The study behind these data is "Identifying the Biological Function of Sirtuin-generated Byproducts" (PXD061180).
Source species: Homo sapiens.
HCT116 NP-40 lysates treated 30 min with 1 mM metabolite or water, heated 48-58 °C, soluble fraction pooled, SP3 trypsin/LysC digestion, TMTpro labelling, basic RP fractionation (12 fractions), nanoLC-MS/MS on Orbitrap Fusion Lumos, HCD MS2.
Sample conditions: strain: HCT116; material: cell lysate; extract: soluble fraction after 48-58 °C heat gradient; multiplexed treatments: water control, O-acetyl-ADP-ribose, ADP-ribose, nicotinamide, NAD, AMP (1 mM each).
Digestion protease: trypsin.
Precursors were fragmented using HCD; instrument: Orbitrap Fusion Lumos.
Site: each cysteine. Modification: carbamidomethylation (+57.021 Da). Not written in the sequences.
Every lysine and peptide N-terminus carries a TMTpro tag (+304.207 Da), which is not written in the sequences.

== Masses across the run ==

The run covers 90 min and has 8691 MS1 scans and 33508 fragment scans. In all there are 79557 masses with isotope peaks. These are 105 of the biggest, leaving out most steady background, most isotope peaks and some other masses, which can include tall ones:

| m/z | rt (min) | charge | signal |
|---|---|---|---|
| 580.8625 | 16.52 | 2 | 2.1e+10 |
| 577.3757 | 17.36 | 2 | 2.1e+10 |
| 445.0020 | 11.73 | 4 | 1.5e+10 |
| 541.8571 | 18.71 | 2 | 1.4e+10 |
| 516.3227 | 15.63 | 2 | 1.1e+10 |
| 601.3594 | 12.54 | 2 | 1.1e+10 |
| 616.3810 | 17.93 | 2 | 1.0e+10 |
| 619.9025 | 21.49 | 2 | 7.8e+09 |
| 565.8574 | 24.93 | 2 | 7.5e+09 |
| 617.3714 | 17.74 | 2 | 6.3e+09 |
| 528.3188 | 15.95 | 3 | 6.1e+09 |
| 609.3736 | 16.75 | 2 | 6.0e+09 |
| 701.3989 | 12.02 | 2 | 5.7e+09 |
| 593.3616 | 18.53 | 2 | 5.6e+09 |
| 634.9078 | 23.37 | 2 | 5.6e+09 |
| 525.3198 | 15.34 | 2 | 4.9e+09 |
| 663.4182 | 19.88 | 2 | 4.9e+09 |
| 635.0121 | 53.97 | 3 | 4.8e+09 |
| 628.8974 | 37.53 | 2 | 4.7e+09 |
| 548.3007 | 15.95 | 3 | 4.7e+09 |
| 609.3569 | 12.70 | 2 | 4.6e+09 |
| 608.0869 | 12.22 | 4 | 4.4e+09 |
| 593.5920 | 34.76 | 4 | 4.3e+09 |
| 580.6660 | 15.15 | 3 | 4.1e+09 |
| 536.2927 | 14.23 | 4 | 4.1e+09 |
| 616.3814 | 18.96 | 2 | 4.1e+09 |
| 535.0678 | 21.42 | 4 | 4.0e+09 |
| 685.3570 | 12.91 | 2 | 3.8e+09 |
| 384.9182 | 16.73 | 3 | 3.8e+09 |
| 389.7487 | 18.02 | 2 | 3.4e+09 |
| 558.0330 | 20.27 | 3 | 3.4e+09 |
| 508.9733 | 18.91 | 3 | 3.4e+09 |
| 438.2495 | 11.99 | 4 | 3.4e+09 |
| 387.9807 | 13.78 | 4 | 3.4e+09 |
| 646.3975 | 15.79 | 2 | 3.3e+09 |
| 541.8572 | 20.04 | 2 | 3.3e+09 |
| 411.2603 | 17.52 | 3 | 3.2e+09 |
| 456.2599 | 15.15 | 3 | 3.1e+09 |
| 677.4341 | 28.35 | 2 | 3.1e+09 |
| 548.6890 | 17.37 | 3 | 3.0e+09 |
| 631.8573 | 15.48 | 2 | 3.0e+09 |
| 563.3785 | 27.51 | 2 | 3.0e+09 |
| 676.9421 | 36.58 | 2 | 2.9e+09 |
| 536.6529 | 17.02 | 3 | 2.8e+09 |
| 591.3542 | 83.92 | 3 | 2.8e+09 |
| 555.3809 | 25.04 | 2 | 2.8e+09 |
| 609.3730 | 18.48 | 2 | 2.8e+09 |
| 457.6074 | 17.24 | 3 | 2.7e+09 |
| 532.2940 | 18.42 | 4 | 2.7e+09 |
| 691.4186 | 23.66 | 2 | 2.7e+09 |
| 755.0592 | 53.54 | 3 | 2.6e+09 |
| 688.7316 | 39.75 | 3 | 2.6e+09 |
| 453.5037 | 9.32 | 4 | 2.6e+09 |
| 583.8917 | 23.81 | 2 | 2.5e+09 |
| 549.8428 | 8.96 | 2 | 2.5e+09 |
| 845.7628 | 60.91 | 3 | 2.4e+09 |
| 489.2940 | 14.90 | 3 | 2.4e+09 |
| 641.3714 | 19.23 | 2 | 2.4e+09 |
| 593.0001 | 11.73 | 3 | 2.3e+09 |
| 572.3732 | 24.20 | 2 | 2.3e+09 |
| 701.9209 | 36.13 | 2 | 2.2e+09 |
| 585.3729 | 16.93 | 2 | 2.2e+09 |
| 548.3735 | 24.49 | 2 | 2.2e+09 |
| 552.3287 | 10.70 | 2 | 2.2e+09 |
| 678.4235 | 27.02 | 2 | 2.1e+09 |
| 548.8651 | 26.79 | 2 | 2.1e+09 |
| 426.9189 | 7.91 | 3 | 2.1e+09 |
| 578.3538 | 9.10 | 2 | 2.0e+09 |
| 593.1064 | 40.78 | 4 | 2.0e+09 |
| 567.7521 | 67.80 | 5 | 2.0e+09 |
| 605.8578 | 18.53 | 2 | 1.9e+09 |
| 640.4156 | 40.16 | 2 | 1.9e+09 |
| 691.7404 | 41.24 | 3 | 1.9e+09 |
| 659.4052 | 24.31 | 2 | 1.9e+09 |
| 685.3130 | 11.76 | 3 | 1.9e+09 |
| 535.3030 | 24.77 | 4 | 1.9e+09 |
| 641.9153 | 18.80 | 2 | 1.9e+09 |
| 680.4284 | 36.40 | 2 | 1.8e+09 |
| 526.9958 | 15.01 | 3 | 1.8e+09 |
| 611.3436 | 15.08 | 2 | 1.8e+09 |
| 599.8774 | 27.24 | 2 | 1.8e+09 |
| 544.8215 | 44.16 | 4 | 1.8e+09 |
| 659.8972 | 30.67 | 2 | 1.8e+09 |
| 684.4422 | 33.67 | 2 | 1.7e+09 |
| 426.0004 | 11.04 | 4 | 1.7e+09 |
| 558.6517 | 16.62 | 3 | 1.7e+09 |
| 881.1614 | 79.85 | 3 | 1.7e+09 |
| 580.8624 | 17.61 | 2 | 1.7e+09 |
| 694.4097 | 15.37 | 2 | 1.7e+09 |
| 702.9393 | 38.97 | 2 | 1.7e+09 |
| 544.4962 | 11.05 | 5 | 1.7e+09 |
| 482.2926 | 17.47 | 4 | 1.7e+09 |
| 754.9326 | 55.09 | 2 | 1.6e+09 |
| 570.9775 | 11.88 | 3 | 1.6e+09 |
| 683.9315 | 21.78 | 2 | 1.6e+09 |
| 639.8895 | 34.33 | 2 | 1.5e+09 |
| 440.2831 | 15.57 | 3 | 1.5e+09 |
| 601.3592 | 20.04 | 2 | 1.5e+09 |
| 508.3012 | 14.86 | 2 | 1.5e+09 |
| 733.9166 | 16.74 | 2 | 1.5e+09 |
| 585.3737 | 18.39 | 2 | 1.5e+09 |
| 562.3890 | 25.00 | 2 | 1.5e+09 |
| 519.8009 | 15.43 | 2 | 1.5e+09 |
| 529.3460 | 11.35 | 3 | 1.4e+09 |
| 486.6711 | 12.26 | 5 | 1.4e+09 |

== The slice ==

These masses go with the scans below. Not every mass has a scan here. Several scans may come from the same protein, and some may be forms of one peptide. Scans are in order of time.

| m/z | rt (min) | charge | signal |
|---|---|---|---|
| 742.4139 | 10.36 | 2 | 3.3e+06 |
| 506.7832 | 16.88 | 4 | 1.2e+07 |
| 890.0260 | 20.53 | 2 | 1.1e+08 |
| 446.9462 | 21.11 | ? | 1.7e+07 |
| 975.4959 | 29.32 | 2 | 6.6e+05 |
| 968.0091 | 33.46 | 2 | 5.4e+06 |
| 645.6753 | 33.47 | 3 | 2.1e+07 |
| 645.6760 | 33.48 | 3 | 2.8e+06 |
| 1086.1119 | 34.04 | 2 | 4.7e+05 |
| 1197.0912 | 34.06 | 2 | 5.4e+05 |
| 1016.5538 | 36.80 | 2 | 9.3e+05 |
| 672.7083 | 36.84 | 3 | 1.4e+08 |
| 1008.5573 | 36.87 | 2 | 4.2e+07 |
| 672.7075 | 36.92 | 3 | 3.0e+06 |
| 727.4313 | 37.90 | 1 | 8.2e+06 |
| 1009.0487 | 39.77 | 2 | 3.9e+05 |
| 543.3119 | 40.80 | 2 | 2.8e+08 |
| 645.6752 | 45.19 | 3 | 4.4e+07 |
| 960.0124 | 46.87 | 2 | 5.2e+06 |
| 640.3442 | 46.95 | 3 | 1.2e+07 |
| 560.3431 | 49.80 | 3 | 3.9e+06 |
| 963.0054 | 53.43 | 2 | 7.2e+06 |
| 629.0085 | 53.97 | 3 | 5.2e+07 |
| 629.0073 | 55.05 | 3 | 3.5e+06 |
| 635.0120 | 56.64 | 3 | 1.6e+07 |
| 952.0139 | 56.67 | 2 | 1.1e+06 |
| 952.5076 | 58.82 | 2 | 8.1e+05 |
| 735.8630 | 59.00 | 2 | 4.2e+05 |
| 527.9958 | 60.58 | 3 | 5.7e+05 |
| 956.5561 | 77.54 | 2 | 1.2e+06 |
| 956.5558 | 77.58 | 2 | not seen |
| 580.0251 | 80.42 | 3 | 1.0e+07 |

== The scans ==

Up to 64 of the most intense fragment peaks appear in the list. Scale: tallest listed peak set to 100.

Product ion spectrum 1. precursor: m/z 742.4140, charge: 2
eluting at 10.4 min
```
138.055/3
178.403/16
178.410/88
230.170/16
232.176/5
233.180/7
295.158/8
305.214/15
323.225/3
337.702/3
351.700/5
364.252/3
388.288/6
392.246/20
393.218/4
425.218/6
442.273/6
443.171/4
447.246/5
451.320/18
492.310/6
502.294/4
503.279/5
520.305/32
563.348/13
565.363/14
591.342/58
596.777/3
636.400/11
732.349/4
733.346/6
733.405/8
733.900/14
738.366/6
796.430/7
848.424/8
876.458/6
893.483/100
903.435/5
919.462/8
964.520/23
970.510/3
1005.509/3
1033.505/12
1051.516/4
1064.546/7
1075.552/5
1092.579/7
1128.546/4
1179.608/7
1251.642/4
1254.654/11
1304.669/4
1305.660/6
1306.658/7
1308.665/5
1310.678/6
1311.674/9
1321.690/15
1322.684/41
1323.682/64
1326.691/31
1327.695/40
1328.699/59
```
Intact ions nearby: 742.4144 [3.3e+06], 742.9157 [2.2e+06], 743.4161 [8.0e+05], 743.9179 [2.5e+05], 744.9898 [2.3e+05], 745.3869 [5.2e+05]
Annotated peaks:
893.483 → y5
591.342 → b3
520.305 → b2
964.520 → y6
392.246 → b1
451.320 → y1
305.214 → tag ion
733.900 → p-NH3++
565.363 → y2
563.348 → a3
1033.505 → b7
636.400 → y3
919.462 → b6
733.405 → p-H2O++
848.424 → b5
1092.579 → y7
796.430 → y4
492.310 → a2
876.458 → y5-NH3
503.279 → b2-NH3
447.246 → y5++
1075.552 → y7-NH3
502.294 → b2-H2O
443.171 → internal-PCAN
364.252 → a1
1005.509 → a7
Top candidate: SQAPCANK
Conf.: 0.99
Alternatives: n/a

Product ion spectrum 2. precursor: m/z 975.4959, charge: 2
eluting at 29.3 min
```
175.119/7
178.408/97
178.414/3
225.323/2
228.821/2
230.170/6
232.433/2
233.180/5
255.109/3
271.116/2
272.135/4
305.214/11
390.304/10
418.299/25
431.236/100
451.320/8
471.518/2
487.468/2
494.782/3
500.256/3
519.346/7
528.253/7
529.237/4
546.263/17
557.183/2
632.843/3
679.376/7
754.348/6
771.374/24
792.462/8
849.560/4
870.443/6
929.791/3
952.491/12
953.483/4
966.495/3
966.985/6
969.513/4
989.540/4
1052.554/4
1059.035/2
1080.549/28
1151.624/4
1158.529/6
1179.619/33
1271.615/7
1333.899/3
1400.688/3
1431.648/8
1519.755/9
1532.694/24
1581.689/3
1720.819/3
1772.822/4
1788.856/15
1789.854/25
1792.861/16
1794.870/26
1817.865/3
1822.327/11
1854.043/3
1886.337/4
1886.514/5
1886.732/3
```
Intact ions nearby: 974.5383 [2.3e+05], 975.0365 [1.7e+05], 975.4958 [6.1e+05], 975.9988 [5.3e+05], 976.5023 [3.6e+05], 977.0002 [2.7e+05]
Annotated peaks:
431.236 → y4
1179.619 → b7
1080.549 → b6
418.299 → b1
771.374 → y7
1532.694 → y13
546.263 → y5
952.491 → b5
305.214 → tag ion
390.304 → a1
1519.755 → b10
792.462 → b4
1431.648 → y12
175.119 → y1
679.376 → b3
519.346 → b2
1271.615 → y11
966.985 → p-NH3++
870.443 → y8
1158.529 → y10
754.348 → y7-NH3
1151.624 → a7
529.237 → y5-NH3
1052.554 → a6
272.135 → y2-NH3
966.495 → p-H2O++
Top candidate: ITCLCQVPQN[+0.9840]AANR
Conf.: 0.99
Alternatives: n/a

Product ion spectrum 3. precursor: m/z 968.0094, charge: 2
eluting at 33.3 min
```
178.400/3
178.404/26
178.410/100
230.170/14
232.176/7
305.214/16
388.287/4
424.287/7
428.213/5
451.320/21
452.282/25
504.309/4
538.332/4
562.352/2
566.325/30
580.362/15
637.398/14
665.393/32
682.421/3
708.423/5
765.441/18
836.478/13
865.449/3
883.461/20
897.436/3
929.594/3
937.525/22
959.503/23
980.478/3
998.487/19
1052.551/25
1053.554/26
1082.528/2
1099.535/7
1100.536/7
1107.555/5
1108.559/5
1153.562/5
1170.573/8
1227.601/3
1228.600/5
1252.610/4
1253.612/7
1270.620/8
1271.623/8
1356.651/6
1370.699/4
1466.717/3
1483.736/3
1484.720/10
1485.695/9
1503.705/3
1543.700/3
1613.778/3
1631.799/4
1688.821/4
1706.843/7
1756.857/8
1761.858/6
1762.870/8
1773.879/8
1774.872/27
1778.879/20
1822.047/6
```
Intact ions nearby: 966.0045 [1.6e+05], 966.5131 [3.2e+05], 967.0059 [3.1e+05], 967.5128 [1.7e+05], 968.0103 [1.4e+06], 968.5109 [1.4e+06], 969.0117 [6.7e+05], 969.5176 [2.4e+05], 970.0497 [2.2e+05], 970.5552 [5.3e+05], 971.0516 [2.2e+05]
Annotated peaks:
665.393 → b3
566.325 → b2
1053.554 → y7 isotope
1052.551 → y7
452.282 → b1
937.525 → y6
451.320 → y1
883.461 → b4
998.487 → b5
765.441 → y4
305.214 → tag ion
580.362 → y2
637.398 → a3
836.478 → y5
1271.623 → y8 isotope
1270.620 → y8
1170.573 → b7
1100.536 → b6 isotope
1099.535 → b6
424.287 → a1
1228.600 → b8 isotope
708.423 → y3
1252.610 → y8-H2O
538.332 → a2
1227.601 → b8
1483.736 → y10
865.449 → b4-H2O
980.478 → b5-H2O
1466.717 → y10-NH3
562.352 → y2-H2O
Top candidate: FNVW[+31.9898]DTAGQEK
Conf.: 0.90
Alternatives: n/a

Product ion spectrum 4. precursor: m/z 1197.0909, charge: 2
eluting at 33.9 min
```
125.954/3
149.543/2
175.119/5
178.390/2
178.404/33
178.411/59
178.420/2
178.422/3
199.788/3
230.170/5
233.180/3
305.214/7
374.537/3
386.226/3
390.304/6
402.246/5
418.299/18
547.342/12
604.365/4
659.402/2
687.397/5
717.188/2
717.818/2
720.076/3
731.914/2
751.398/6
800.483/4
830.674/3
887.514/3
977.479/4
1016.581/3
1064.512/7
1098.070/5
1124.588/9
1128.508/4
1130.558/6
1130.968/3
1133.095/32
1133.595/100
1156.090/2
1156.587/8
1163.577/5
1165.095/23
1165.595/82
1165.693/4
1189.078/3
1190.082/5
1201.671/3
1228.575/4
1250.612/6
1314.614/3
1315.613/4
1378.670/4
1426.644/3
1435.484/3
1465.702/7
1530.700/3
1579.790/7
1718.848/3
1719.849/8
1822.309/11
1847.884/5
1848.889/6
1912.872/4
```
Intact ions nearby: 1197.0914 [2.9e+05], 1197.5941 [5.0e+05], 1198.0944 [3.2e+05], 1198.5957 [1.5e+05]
Annotated peaks:
1165.095 → p-CH4SO++
418.299 → b1
547.342 → b2
305.214 → tag ion
1465.702 → y14-CH4SO
1064.512 → y10-CH4SO
390.304 → a1
751.398 → b4
1250.612 → y12-CH4SO
687.397 → b4-CH4SO
175.119 → y1
1163.577 → y11-CH4SO
402.246 → y4
1315.613 → y12 isotope
604.365 → b3
1128.508 → y10
1378.670 → y13-CH4SO
977.479 → y9-CH4SO
800.483 → b5-CH4SO
1201.671 → b9-CH4SO
1314.614 → y12
887.514 → b6-CH4SO
Top candidate: LEGM[+15.9949]LSQSVSSQYNM[+15.9949]AGVR
Conf.: 0.90
Alternatives: n/a

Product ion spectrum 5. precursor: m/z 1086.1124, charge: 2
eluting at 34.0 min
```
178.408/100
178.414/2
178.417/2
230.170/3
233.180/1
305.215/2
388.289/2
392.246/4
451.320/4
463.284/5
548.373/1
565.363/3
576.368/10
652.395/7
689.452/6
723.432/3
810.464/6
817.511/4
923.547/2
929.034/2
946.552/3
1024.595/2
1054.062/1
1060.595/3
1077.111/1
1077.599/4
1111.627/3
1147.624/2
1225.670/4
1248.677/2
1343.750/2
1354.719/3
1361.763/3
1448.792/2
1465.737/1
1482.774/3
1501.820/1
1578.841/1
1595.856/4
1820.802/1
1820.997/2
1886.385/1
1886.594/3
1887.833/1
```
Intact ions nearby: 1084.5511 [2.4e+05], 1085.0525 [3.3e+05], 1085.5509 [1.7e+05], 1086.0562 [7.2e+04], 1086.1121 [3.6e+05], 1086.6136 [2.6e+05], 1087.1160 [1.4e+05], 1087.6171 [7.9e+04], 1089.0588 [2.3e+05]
Annotated peaks:
576.368 → b3
652.395 → y3
810.464 → y5
689.452 → b4
463.284 → b2
451.320 → y1
1595.856 → y12
1077.599 → p-NH3++
1225.670 → y9
817.511 → b5
392.246 → b1
565.363 → y2
723.432 → y4
1482.774 → y11
946.552 → b6
1354.719 → y10
1361.763 → b10
1111.627 → y8
1060.595 → b7
305.215 → tag ion
923.547 → y6
1343.750 → b10-H2O
1147.624 → b8
1024.595 → y7
1248.677 → b9
1448.792 → b11
1077.111 → p-H2O++
1578.841 → y12-NH3
548.373 → a3
1465.737 → y11-NH3
1501.820 → b12-H2O
Top candidate: SAILQENSTLSASNK
Conf.: 0.99
Alternatives: n/a

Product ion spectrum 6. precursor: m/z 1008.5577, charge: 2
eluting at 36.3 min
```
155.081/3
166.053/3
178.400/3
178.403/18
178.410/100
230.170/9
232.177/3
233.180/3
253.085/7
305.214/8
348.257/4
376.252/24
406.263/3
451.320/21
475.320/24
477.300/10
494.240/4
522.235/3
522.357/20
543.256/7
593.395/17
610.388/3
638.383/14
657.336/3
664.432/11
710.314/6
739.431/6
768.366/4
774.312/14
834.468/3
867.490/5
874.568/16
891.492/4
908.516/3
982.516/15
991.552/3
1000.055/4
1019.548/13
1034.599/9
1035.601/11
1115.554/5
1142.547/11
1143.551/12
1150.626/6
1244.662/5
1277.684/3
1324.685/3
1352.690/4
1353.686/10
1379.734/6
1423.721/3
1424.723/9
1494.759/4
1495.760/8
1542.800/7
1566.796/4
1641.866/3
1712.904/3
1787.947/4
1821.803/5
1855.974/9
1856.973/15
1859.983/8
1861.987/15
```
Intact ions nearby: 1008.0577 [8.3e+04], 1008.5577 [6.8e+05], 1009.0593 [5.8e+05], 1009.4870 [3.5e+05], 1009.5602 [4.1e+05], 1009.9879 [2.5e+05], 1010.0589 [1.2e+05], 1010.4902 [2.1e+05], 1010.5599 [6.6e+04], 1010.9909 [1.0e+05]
Annotated peaks:
376.252 → b1
475.320 → b2
451.320 → y1
522.357 → y2
593.395 → y3
874.568 → y6
982.516 → b6
638.383 → b3
1143.551 → b7 isotope
1142.547 → b7
664.432 → y4
1035.601 → y7 isotope
1034.599 → y7
305.214 → tag ion
739.431 → b4
867.490 → b5
1352.690 → b9
1494.759 → b11
348.257 → a1
610.388 → a3
1423.721 → b10
1324.685 → a9
1277.684 → y9
Top candidate: AVYTQDCPLAAAK
Conf.: 0.99
Alternatives: n/a

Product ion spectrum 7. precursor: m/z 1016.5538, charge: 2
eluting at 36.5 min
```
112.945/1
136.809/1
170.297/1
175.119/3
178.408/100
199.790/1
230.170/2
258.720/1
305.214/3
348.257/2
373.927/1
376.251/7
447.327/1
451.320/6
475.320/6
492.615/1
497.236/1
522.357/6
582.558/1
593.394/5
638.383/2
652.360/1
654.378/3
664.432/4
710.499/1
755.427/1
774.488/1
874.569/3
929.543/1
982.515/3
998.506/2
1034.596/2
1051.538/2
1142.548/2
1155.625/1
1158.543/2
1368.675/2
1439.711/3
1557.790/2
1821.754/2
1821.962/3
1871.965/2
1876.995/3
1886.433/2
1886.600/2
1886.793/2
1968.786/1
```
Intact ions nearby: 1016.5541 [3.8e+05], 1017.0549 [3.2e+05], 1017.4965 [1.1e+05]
Annotated peaks: -
Top candidate: unidentified

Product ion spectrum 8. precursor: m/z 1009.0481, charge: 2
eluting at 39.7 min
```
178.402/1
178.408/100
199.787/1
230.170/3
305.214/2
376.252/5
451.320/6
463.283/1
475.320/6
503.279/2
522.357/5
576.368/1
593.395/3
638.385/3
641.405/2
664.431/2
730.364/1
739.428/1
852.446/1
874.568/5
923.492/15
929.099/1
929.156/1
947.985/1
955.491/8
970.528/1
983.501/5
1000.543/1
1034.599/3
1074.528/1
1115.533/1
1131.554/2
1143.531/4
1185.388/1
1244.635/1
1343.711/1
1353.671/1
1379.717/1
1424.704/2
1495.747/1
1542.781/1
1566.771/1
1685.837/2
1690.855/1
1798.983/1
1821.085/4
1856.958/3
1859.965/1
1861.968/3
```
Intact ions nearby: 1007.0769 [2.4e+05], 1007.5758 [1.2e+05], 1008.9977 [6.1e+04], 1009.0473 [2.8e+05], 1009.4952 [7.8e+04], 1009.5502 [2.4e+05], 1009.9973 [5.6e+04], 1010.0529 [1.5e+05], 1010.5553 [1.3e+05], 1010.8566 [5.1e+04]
Compared with scan 6, the neutral mass is about 0.98 Da heavier. Shared peaks include that scan's b3, b4, y1, y2, y3, y4, y6 and y7. Shifted by that mass: that scan's b6 to 983.501, b7 to 1143.531, b9 to 1353.671, b10 to 1424.704, b11 to 1495.747.
Annotated peaks:
475.320 → b2
451.320 → y1
522.357 → y2
983.501 → b6
376.252 → b1
874.568 → y6
1143.531 → b7
1034.599 → y7
638.385 → b3
593.395 → y3
1424.704 → b10
305.214 → tag ion
664.431 → y4
1566.771 → b12
1379.717 → y10
739.428 → b4
1353.671 → b9
1542.781 → y11
1000.543 → p-NH3++
1115.533 → a7
1495.747 → b11
576.368 → y3-NH3
Top candidate: AVYTQ[+0.9840]DCPLAAAK
Conf.: 0.95
Alternatives: n/a

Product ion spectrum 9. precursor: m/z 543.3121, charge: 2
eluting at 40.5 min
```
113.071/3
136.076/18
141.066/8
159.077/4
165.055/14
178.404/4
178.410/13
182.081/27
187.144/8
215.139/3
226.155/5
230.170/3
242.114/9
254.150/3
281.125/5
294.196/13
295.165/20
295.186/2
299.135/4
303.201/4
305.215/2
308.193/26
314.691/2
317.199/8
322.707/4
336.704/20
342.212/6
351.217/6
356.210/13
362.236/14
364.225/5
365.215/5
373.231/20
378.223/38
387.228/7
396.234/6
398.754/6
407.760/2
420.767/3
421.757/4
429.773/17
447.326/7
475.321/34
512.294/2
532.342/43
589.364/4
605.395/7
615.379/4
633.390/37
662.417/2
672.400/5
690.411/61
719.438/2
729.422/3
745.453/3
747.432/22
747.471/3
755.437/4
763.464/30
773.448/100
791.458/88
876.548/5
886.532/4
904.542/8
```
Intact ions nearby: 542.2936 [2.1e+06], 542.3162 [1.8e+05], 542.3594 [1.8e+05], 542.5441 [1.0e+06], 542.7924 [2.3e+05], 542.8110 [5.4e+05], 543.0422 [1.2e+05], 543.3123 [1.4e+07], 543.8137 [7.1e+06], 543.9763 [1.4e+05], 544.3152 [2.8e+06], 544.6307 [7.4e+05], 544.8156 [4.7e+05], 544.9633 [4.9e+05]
Annotated peaks:
773.448 → b6-H2O
791.458 → b6
690.411 → b5
532.342 → b3
633.390 → b4
475.321 → b2
763.464 → a6
182.081 → y1
295.165 → y2
136.076 → imm Y
362.236 → b1
187.144 → internal-TL-CO
904.542 → b7
141.066 → internal-GT-H2O
447.326 → a2
605.395 → a4
672.400 → b5-H2O
876.548 → a7
159.077 → internal-GT
615.379 → b4-H2O
886.532 → b7-H2O
215.139 → internal-TL
662.417 → a5
305.215 → tag ion
Top candidate: GLGTGTLY
Conf.: 0.99
Alternatives: n/a

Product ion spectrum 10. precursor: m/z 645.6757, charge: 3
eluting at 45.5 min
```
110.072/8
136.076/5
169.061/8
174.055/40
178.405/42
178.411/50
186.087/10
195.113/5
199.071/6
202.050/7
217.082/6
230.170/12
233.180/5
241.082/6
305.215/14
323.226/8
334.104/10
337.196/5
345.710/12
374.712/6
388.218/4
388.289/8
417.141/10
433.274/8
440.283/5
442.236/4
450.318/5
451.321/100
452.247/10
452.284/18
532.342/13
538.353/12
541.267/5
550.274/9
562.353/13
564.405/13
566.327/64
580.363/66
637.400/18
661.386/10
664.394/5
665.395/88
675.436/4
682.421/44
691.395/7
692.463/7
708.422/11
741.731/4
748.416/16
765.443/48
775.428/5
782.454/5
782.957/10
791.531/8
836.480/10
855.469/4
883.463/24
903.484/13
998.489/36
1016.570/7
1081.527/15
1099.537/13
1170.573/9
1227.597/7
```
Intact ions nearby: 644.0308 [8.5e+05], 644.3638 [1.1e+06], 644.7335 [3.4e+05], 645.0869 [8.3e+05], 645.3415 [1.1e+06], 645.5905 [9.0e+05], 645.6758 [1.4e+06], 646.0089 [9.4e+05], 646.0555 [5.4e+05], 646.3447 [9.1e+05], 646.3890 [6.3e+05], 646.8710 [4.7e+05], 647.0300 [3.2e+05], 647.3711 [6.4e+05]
The same neutral mass as scan 3, in a different charge state, but 12 min later. The peaks in common include that scan's b6, b7, b8, y1, y2, y3, y4 and y5.
Annotated peaks:
451.321 → y1
665.395 → b3
580.363 → y2
566.327 → b2
765.443 → y4
998.489 → b5
883.463 → b4
637.400 → a3
452.284 → b1
748.416 → y4-NH3
1081.527 → b6-H2O
305.215 → tag ion
562.353 → y2-H2O
1099.537 → b6
345.710 → y3-H2O++
708.422 → y3
334.104 → internal-W[+31.9898]D
836.480 → y5
186.087 → internal-GQ
1170.573 → b7
691.395 → y3-NH3
1227.597 → b8
199.071 → internal-DT-H2O
374.712 → y4-NH3++
217.082 → internal-DT
855.469 → a4
Top candidate: FNVW[+31.9898]DTAGQEK
Conf.: 0.90
Alternatives: n/a

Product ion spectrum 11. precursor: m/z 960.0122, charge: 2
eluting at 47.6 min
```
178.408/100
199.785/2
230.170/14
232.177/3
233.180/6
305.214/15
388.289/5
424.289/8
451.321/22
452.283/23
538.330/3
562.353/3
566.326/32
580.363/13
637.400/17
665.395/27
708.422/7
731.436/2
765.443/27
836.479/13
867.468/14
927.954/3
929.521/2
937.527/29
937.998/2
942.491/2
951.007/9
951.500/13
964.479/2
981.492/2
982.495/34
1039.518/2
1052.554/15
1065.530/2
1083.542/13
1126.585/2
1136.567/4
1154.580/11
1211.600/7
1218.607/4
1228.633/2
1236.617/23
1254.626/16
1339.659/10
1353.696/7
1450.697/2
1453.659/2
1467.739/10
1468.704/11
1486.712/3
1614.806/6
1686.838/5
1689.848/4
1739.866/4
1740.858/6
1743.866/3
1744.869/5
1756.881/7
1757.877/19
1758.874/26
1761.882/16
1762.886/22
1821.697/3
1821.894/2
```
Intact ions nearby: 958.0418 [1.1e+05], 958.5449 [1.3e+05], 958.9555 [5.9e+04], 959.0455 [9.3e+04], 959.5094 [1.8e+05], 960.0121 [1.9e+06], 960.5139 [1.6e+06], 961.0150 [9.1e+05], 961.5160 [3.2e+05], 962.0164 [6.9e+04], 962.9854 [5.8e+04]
Relative to scan 3, this peptide measures about 15.99 Da lighter. Shared peaks include scan 3's b3, y1, y2, y3, y4, y5, y6 and y7. Shifted by that mass: scan 3's b4 to 867.468, b5 to 982.495, b6 to 1083.542, b7 to 1154.580, b8 to 1211.600.
Annotated peaks:
982.495 → b5
566.326 → b2
937.527 → y6
765.443 → y4
665.395 → b3
1236.617 → y8-H2O
452.283 → b1
451.321 → y1
637.400 → a3
1254.626 → y8
1052.554 → y7
305.214 → tag ion
867.468 → b4
1083.542 → b6
951.500 → p-NH3++
836.479 → y5
580.363 → y2
1154.580 → b7
1468.704 → b10
1467.739 → y10
1339.659 → b9
951.007 → p-H2O++
424.289 → a1
1353.696 → y9
708.422 → y3
1211.600 → b8
1136.567 → b7-H2O
538.330 → a2
562.353 → y2-H2O
1065.530 → b6-H2O
1126.585 → a7
1450.697 → b10-H2O
964.479 → b5-H2O
Top candidate: FNVW[+15.9949]DTAGQEK
Conf.: 0.90
Alternatives: n/a

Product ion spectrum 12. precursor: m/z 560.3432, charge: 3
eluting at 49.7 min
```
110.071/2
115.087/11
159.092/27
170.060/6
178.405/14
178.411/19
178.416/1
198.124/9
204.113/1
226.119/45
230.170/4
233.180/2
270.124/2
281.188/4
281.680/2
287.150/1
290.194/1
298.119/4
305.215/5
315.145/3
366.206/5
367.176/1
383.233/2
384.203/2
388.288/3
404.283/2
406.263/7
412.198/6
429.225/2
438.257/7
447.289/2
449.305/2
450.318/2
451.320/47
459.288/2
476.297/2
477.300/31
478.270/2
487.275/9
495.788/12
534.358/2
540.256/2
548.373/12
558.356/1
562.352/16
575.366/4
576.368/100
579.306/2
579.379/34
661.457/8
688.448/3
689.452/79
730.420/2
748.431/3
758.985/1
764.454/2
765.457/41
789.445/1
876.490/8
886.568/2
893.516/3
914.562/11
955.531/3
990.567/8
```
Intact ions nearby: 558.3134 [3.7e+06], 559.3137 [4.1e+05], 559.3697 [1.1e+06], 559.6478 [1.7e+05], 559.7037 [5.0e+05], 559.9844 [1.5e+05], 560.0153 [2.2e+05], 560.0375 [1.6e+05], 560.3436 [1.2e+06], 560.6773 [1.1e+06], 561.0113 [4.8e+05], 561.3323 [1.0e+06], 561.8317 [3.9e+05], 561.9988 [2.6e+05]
Annotated peaks:
576.368 → b3
689.452 → b4
451.320 → y1
226.119 → internal-PQ
765.457 → y3
579.379 → y2
477.300 → b2
159.092 → imm W
562.352 → y2-NH3
495.788 → y5++
548.373 → a3
914.562 → b6
198.124 → internal-PQ-CO
487.275 → y5-NH3++
661.457 → a4
990.567 → y5
876.490 → y4-NH3
406.263 → b1
412.198 → internal-PQW
305.215 → tag ion
893.516 → y4
748.431 → y3-NH3
315.145 → internal-QW
540.256 → internal-PQWQ
281.680 → y2-NH3++
449.305 → a2
383.233 → y3++
886.568 → a6
459.288 → b2-H2O
287.150 → internal-QW-CO
558.356 → b3-H2O
290.194 → y2++
Top candidate: TAVIPQWQK
Conf.: 0.99
Alternatives: n/a

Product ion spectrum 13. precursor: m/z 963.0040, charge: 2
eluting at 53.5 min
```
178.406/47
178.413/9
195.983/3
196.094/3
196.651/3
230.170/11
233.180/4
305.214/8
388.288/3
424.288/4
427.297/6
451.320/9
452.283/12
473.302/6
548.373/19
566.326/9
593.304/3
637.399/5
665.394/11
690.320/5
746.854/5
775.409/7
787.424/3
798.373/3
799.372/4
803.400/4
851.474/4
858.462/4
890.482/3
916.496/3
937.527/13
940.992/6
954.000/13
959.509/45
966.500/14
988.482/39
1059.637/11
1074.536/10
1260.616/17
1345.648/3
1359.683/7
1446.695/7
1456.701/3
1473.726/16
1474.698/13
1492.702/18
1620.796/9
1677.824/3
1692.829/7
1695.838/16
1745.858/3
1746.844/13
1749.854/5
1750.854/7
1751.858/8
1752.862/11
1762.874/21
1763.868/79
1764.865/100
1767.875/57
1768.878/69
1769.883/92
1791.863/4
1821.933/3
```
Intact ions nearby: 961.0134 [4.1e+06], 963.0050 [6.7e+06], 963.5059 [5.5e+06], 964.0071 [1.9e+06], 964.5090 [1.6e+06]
Annotated peaks: -
Top candidate: not identified

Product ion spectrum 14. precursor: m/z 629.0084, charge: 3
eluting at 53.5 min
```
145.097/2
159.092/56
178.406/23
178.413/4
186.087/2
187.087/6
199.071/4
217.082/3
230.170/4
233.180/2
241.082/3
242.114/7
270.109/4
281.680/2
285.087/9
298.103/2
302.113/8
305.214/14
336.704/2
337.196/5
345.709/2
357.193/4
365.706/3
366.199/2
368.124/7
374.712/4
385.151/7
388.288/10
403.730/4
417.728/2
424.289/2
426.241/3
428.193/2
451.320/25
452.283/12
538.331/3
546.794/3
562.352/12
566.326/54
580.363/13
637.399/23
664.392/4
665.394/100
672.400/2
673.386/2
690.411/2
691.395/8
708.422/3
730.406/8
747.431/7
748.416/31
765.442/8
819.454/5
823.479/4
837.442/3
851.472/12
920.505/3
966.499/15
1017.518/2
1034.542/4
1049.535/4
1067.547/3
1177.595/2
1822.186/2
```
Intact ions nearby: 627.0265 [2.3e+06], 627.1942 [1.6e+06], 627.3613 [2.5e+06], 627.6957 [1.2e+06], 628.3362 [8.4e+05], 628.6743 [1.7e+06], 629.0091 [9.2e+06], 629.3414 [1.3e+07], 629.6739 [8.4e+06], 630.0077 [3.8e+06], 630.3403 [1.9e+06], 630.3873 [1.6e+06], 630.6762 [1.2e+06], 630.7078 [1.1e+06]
Against scan 11, the neutral mass is about 34.01 Da lighter. Shared peaks include that scan's b1, b2, b3, y1, y2, y3 and y4. Moved by the same mass: scan 11's b6 to 1049.535, b8 to 1177.595.
Annotated peaks:
665.394 → b3
159.092 → imm W
566.326 → b2
748.416 → y4-NH3
451.320 → y1
637.399 → a3
966.499 → b5
305.214 → tag ion
580.363 → y2
851.472 → b4
562.352 → y2-H2O
452.283 → b1
302.113 → internal-WD
691.395 → y3-NH3
765.442 → y4
747.431 → y4-H2O
385.151 → internal-WDT[-18.0106]
819.454 → y5-NH3
823.479 → a4
270.109 → internal-DT[-18.0106]A
1049.535 → b6
199.071 → internal-DT[-18.0106]
374.712 → y4-NH3++
1034.542 → y7
708.422 → y3
538.331 → a2
186.087 → internal-GQ
690.411 → y3-H2O
345.709 → y3-H2O++
1017.518 → y7-NH3
424.289 → a1
1177.595 → b8
281.680 → y2-H2O++
Top candidate: FNVWDT[-18.0106]AGQEK
Conf.: 0.75
Alternatives: n/a

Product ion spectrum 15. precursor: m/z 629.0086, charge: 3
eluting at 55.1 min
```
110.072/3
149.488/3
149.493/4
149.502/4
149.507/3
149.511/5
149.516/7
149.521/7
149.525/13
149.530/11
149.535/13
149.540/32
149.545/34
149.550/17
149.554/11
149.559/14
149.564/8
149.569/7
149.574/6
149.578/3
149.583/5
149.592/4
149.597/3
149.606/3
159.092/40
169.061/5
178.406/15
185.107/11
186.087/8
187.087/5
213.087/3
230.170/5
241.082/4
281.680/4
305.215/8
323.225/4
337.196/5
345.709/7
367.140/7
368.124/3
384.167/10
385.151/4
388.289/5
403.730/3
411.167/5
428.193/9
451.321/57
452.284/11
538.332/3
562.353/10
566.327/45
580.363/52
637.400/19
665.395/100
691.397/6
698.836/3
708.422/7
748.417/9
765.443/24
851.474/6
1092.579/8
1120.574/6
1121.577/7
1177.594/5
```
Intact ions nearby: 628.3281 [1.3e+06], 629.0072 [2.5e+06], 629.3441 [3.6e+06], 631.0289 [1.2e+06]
Annotated peaks:
665.395 → b3
451.321 → y1
580.363 → y2
566.327 → b2
159.092 → imm W
765.443 → y4
637.400 → a3
452.284 → b1
562.353 → y2-H2O
748.417 → y4-NH3
1092.579 → a7
186.087 → internal-GQ
305.215 → tag ion
1121.577 → b7 isotope
367.140 → internal-WD[-18.0106]T-H2O
708.422 → y3
345.709 → y3-H2O++
851.474 → b4
1120.574 → b7
691.397 → y3-NH3
1177.594 → b8
385.151 → internal-WD[-18.0106]T
281.680 → y2-H2O++
538.332 → a2
Top candidate: FNVWD[-18.0106]TAGQEK
Conf.: 0.50
Alternatives: FNVWDT[-18.0106]AGQEK - 0.40
Too few site-determining ions to place the modification firmly.

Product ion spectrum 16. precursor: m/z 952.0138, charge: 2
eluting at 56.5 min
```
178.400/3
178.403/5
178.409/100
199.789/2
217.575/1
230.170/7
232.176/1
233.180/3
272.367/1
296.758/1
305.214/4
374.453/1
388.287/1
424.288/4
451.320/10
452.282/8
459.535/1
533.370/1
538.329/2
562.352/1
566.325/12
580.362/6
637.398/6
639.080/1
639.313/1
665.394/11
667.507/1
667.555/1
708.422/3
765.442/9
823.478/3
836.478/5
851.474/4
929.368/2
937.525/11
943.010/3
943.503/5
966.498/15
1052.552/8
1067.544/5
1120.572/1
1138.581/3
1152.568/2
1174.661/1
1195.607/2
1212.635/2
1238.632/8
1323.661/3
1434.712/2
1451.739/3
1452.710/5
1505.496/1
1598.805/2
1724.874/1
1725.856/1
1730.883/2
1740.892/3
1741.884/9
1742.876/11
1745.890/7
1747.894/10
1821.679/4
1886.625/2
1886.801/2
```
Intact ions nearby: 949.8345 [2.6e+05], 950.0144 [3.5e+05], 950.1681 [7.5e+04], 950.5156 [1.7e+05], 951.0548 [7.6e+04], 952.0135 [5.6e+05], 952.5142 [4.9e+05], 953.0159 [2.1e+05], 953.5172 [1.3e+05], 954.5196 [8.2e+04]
Relative to scan 11, the neutral mass is about 16.00 Da lighter. Recurring here: that scan's b3, y1, y2, y3, y4, y5, y6 and y7. Moved by the same mass: scan 11's b4 to 851.474, b5 to 966.498, b6 to 1067.544, b7 to 1138.581, b8 to 1195.607.
Annotated peaks:
966.498 → b5
566.325 → b2
665.394 → b3
937.525 → y6
451.320 → y1
765.442 → y4
1238.632 → y8
452.282 → b1
1052.552 → y7
580.362 → y2
637.398 → a3
836.478 → y5
1067.544 → b6
943.503 → p-NH3++
1452.710 → b10
851.474 → b4
305.214 → tag ion
424.288 → a1
1323.661 → b9
1451.739 → y10
1138.581 → b7
943.010 → p-H2O++
823.478 → a4
708.422 → y3
1195.607 → b8
538.329 → a2
562.352 → y2-H2O
1120.572 → b7-H2O
Top candidate: FNVWDTAGQEK
Conf.: 0.99
Alternatives: n/a

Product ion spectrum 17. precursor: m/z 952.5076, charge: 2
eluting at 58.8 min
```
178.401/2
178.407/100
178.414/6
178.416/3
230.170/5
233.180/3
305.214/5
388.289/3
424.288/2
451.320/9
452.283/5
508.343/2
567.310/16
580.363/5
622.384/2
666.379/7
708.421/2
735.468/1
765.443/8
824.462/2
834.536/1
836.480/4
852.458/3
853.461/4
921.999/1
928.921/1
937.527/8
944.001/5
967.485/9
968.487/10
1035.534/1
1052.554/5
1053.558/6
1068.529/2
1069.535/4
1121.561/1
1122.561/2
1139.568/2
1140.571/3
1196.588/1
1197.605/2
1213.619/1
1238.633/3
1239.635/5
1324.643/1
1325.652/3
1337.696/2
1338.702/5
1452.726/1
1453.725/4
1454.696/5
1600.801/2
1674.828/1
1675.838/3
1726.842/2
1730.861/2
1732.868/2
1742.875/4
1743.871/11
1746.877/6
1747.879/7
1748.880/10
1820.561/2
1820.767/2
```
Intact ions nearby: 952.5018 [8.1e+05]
Relative to scan 16, this peptide measures about 0.99 Da heavier. Recurring here: scan 16's y1, y2, y3, y4, y5, y6, y7 and y8. Moved by the same mass: scan 16's b2 to 567.310, b3 to 666.379, b4 to 852.458, b5 to 967.485, b6 to 1068.529.
Annotated peaks:
567.310 → b2
968.487 → b5 isotope
967.485 → b5
451.320 → y1
765.443 → y4
937.527 → y6
666.379 → b3
1053.558 → y7 isotope
452.283 → b1
944.001 → p-NH3++
580.363 → y2
1239.635 → y8 isotope
1052.554 → y7
305.214 → tag ion
836.480 → y5
852.458 → b4
1238.633 → y8
824.462 → a4
1139.568 → b7
1068.529 → b6
1337.696 → y9
424.288 → a1
708.421 → y3
1324.643 → b9
1452.726 → y10
1121.561 → b7-H2O
1196.588 → b8
1035.534 → y7-NH3
Top candidate: FN[+0.9840]VWDTAGQEK
Conf.: 0.99
Alternatives: n/a

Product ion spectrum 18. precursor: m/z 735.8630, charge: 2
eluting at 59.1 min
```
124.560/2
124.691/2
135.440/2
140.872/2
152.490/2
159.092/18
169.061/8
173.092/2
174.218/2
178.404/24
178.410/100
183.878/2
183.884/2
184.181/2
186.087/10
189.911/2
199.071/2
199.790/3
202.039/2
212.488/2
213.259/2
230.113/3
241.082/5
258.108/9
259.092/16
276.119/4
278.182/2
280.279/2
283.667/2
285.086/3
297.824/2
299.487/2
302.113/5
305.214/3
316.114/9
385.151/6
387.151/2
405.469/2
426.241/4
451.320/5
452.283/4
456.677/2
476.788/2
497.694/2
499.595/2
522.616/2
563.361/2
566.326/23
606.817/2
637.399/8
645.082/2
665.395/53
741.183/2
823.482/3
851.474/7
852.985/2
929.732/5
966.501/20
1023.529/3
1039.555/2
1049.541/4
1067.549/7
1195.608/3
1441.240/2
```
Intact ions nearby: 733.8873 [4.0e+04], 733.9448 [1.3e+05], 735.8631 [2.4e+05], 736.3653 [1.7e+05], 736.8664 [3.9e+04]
Relative to scan 16, the neutral mass is about 432.30 Da lighter. Shared peaks include scan 16's b1, b2, b3, b4, b5, b6 and b8. Moved by the same mass: that scan's y3 to 276.119 (y2 here).
Annotated peaks:
665.395 → b3
566.326 → b2
966.501 → b5
159.092 → imm W
259.092 → y2-NH3
186.087 → internal-GQ
258.108 → y2-H2O
316.114 → y3-NH3
637.399 → a3
1067.549 → b6
851.474 → b4
302.113 → internal-WD
1049.541 → b6-H2O
276.119 → y2
452.283 → b1
823.482 → a4
1195.608 → b8
230.113 → internal-TAG
305.214 → tag ion
387.151 → y4-NH3
1039.555 → a6
173.092 → internal-TA
Top candidate: FNVWDTAGQE
Conf.: 0.99
Alternatives: n/a

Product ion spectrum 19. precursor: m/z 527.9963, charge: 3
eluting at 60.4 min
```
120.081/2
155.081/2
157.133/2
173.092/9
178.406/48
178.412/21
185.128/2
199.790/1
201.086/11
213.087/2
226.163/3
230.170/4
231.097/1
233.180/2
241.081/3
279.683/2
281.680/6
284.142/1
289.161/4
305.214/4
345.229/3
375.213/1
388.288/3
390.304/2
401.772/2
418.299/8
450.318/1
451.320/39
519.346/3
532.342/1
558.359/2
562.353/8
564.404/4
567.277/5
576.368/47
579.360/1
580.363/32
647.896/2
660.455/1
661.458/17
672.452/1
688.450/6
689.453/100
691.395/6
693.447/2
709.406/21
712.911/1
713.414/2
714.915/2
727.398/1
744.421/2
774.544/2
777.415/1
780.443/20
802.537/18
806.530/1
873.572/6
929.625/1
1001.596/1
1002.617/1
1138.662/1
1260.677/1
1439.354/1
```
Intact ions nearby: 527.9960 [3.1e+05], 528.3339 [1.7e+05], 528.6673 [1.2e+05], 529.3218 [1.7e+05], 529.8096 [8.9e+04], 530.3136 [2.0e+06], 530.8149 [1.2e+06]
Annotated peaks:
689.453 → b4
576.368 → b3
451.320 → y1
580.363 → y2
709.406 → y3
780.443 → y4
802.537 → b5
661.458 → a4
201.086 → internal-AE
173.092 → internal-AE-CO
562.353 → y2-H2O
418.299 → b1
691.395 → y3-H2O
281.680 → y2-H2O++
873.572 → b6
305.214 → tag ion
226.163 → y1++
519.346 → b2
558.359 → b3-H2O
774.544 → a5
390.304 → a1
157.133 → internal-IA-CO
185.128 → internal-IA
1002.617 → b7
Top candidate: LTGLIAEEK
Conf.: 0.99
Alternatives: n/a

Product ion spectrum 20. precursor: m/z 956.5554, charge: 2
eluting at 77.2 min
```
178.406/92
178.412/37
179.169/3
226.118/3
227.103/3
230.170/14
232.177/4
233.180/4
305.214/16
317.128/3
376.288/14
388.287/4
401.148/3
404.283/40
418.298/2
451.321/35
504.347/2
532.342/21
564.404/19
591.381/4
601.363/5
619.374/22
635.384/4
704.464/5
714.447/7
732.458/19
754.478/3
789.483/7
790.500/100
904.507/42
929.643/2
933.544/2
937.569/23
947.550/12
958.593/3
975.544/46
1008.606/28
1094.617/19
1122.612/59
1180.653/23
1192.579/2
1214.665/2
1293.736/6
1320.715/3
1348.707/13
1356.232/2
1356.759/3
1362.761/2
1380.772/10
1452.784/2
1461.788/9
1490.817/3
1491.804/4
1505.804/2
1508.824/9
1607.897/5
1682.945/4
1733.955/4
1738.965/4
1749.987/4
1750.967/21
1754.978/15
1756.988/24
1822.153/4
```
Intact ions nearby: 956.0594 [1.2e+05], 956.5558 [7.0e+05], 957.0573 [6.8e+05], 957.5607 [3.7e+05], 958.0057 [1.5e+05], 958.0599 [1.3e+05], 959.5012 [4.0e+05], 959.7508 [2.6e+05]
Annotated peaks:
790.500 → y4
1122.612 → b8
975.544 → b7
904.507 → b6
404.283 → b1
451.321 → y1
1008.606 → y6
1180.653 → y8
937.569 → y5
619.374 → b3
532.342 → b2
564.404 → y2
732.458 → b4
1094.617 → a8
305.214 → tag ion
376.288 → a1
1348.707 → b10
947.550 → p-H2O++
1380.772 → y10
1508.824 → y11
1461.788 → b11
789.483 → b5
714.447 → b4-H2O
1293.736 → y9
704.464 → a4
601.363 → b3-H2O
1491.804 → y11-NH3
591.381 → a3
227.103 → internal-PE
1490.817 → y11-H2O
1320.715 → a10
504.347 → a2
1362.761 → y10-H2O
Top candidate: VQSLGDAFPELK
Conf.: 0.99
Alternatives: n/a

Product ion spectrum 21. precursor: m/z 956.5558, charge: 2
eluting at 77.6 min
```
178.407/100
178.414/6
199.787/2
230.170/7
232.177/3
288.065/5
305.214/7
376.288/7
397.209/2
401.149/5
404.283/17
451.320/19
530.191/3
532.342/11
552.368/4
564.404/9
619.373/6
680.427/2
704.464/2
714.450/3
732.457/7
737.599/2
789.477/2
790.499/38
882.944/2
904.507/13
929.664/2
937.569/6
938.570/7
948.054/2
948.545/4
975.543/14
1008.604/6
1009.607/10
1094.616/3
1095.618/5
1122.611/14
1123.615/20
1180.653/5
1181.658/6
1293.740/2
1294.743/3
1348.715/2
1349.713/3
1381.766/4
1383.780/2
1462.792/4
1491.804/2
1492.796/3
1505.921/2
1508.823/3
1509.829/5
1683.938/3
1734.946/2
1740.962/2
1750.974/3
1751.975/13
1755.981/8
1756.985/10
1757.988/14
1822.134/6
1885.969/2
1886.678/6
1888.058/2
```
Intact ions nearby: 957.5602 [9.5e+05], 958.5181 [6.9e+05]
Same precursor as scan 20 and at about the same time. The peaks in common include scan 20's y1, y2, y4, y5, y6, y8, y9 and y11.
Annotated peaks:
790.499 → y4
451.320 → y1
404.283 → b1
975.543 → b7
1122.611 → b8
904.507 → b6
532.342 → b2
564.404 → y2
732.457 → b4
938.570 → y5 isotope
376.288 → a1
305.214 → tag ion
1181.658 → y8 isotope
619.373 → b3
1008.604 → y6
937.569 → y5
1180.653 → y8
1094.616 → a8
1349.713 → b10 isotope
1508.823 → y11
1492.796 → y11-NH3 isotope
714.450 → b4-H2O
789.477 → b5
1348.715 → b10
1293.740 → y9
1491.804 → y11-NH3
704.464 → a4
Top candidate: VQSLGDAFPELK
Conf.: 0.99
Alternatives: n/a

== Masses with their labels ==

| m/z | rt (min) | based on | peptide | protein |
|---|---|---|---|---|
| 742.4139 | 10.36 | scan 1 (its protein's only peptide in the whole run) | SQAPCANK | TMEM209 (rests on one peptide) |
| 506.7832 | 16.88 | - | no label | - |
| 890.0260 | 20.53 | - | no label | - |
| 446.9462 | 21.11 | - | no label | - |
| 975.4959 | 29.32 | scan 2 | ITCLCQVPQN[+0.9840]AANR | AARS1 |
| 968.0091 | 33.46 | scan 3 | FNVW[+31.9898]DTAGQEK | RAN |
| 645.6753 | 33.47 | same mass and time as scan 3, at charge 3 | FNVW[+31.9898]DTAGQEK | RAN |
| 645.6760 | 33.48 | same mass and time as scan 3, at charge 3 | FNVW[+31.9898]DTAGQEK | RAN |
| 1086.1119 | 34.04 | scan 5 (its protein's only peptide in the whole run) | SAILQENSTLSASNK | USP3 (rests on one peptide) |
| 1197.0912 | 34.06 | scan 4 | LEGM[+15.9949]LSQSVSSQYNM[+15.9949]AGVR | CLNS1A |
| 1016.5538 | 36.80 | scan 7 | no label | - |
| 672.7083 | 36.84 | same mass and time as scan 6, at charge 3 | AVYTQDCPLAAAK | AARS1 |
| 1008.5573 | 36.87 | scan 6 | AVYTQDCPLAAAK | AARS1 |
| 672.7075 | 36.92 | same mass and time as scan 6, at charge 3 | AVYTQDCPLAAAK | AARS1 |
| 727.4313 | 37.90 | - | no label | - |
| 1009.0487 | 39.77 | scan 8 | AVYTQ[+0.9840]DCPLAAAK | AARS1 |
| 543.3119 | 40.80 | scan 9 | GLGTGTLY | CLNS1A |
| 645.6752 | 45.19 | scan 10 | FNVW[+31.9898]DTAGQEK | RAN |
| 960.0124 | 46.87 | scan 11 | FNVW[+15.9949]DTAGQEK | RAN |
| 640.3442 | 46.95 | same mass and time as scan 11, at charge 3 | FNVW[+15.9949]DTAGQEK | RAN |
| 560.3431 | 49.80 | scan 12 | TAVIPQWQK | AARS1 |
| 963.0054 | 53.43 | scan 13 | no label | - |
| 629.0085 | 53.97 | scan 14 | FNVWDT[-18.0106]AGQEK (uncertain) | RAN, if the peptide is right |
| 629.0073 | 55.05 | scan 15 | FNVWD[-18.0106]TAGQEK (site uncertain) | RAN |
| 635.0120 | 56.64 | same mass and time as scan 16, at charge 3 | FNVWDTAGQEK | RAN |
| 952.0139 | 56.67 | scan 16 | FNVWDTAGQEK | RAN |
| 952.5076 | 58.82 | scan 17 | FN[+0.9840]VWDTAGQEK | RAN |
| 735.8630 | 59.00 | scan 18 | FNVWDTAGQE | RAN |
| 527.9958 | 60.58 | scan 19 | LTGLIAEEK | AARS1 |
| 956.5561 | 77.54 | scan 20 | VQSLGDAFPELK | AARS1 |
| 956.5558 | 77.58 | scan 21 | VQSLGDAFPELK | AARS1 |
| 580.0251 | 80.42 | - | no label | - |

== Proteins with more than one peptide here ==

- Scans 2, 6, 8, 12, 19, 20 and 21: 5 peptides of Alanine--tRNA ligase, cytoplasmic (AARS1, P49588). These scans cover residues 354-365, 424-432, 665-677, 804-812 and 899-912 of its 968 residues.
- Scans 3, 10, 11, 15, 16, 17 and 18: 2 peptides of GTP-binding nuclear protein Ran (RAN, P62826). These scans cover residues 61-71 of its 216 residues. Scan 14 may belong here too.
- Scans 4 and 9: 2 peptides of Methylosome subunit pICln (CLNS1A, P54105). These scans cover residues 31-38 and 188-206 of its 237 residues.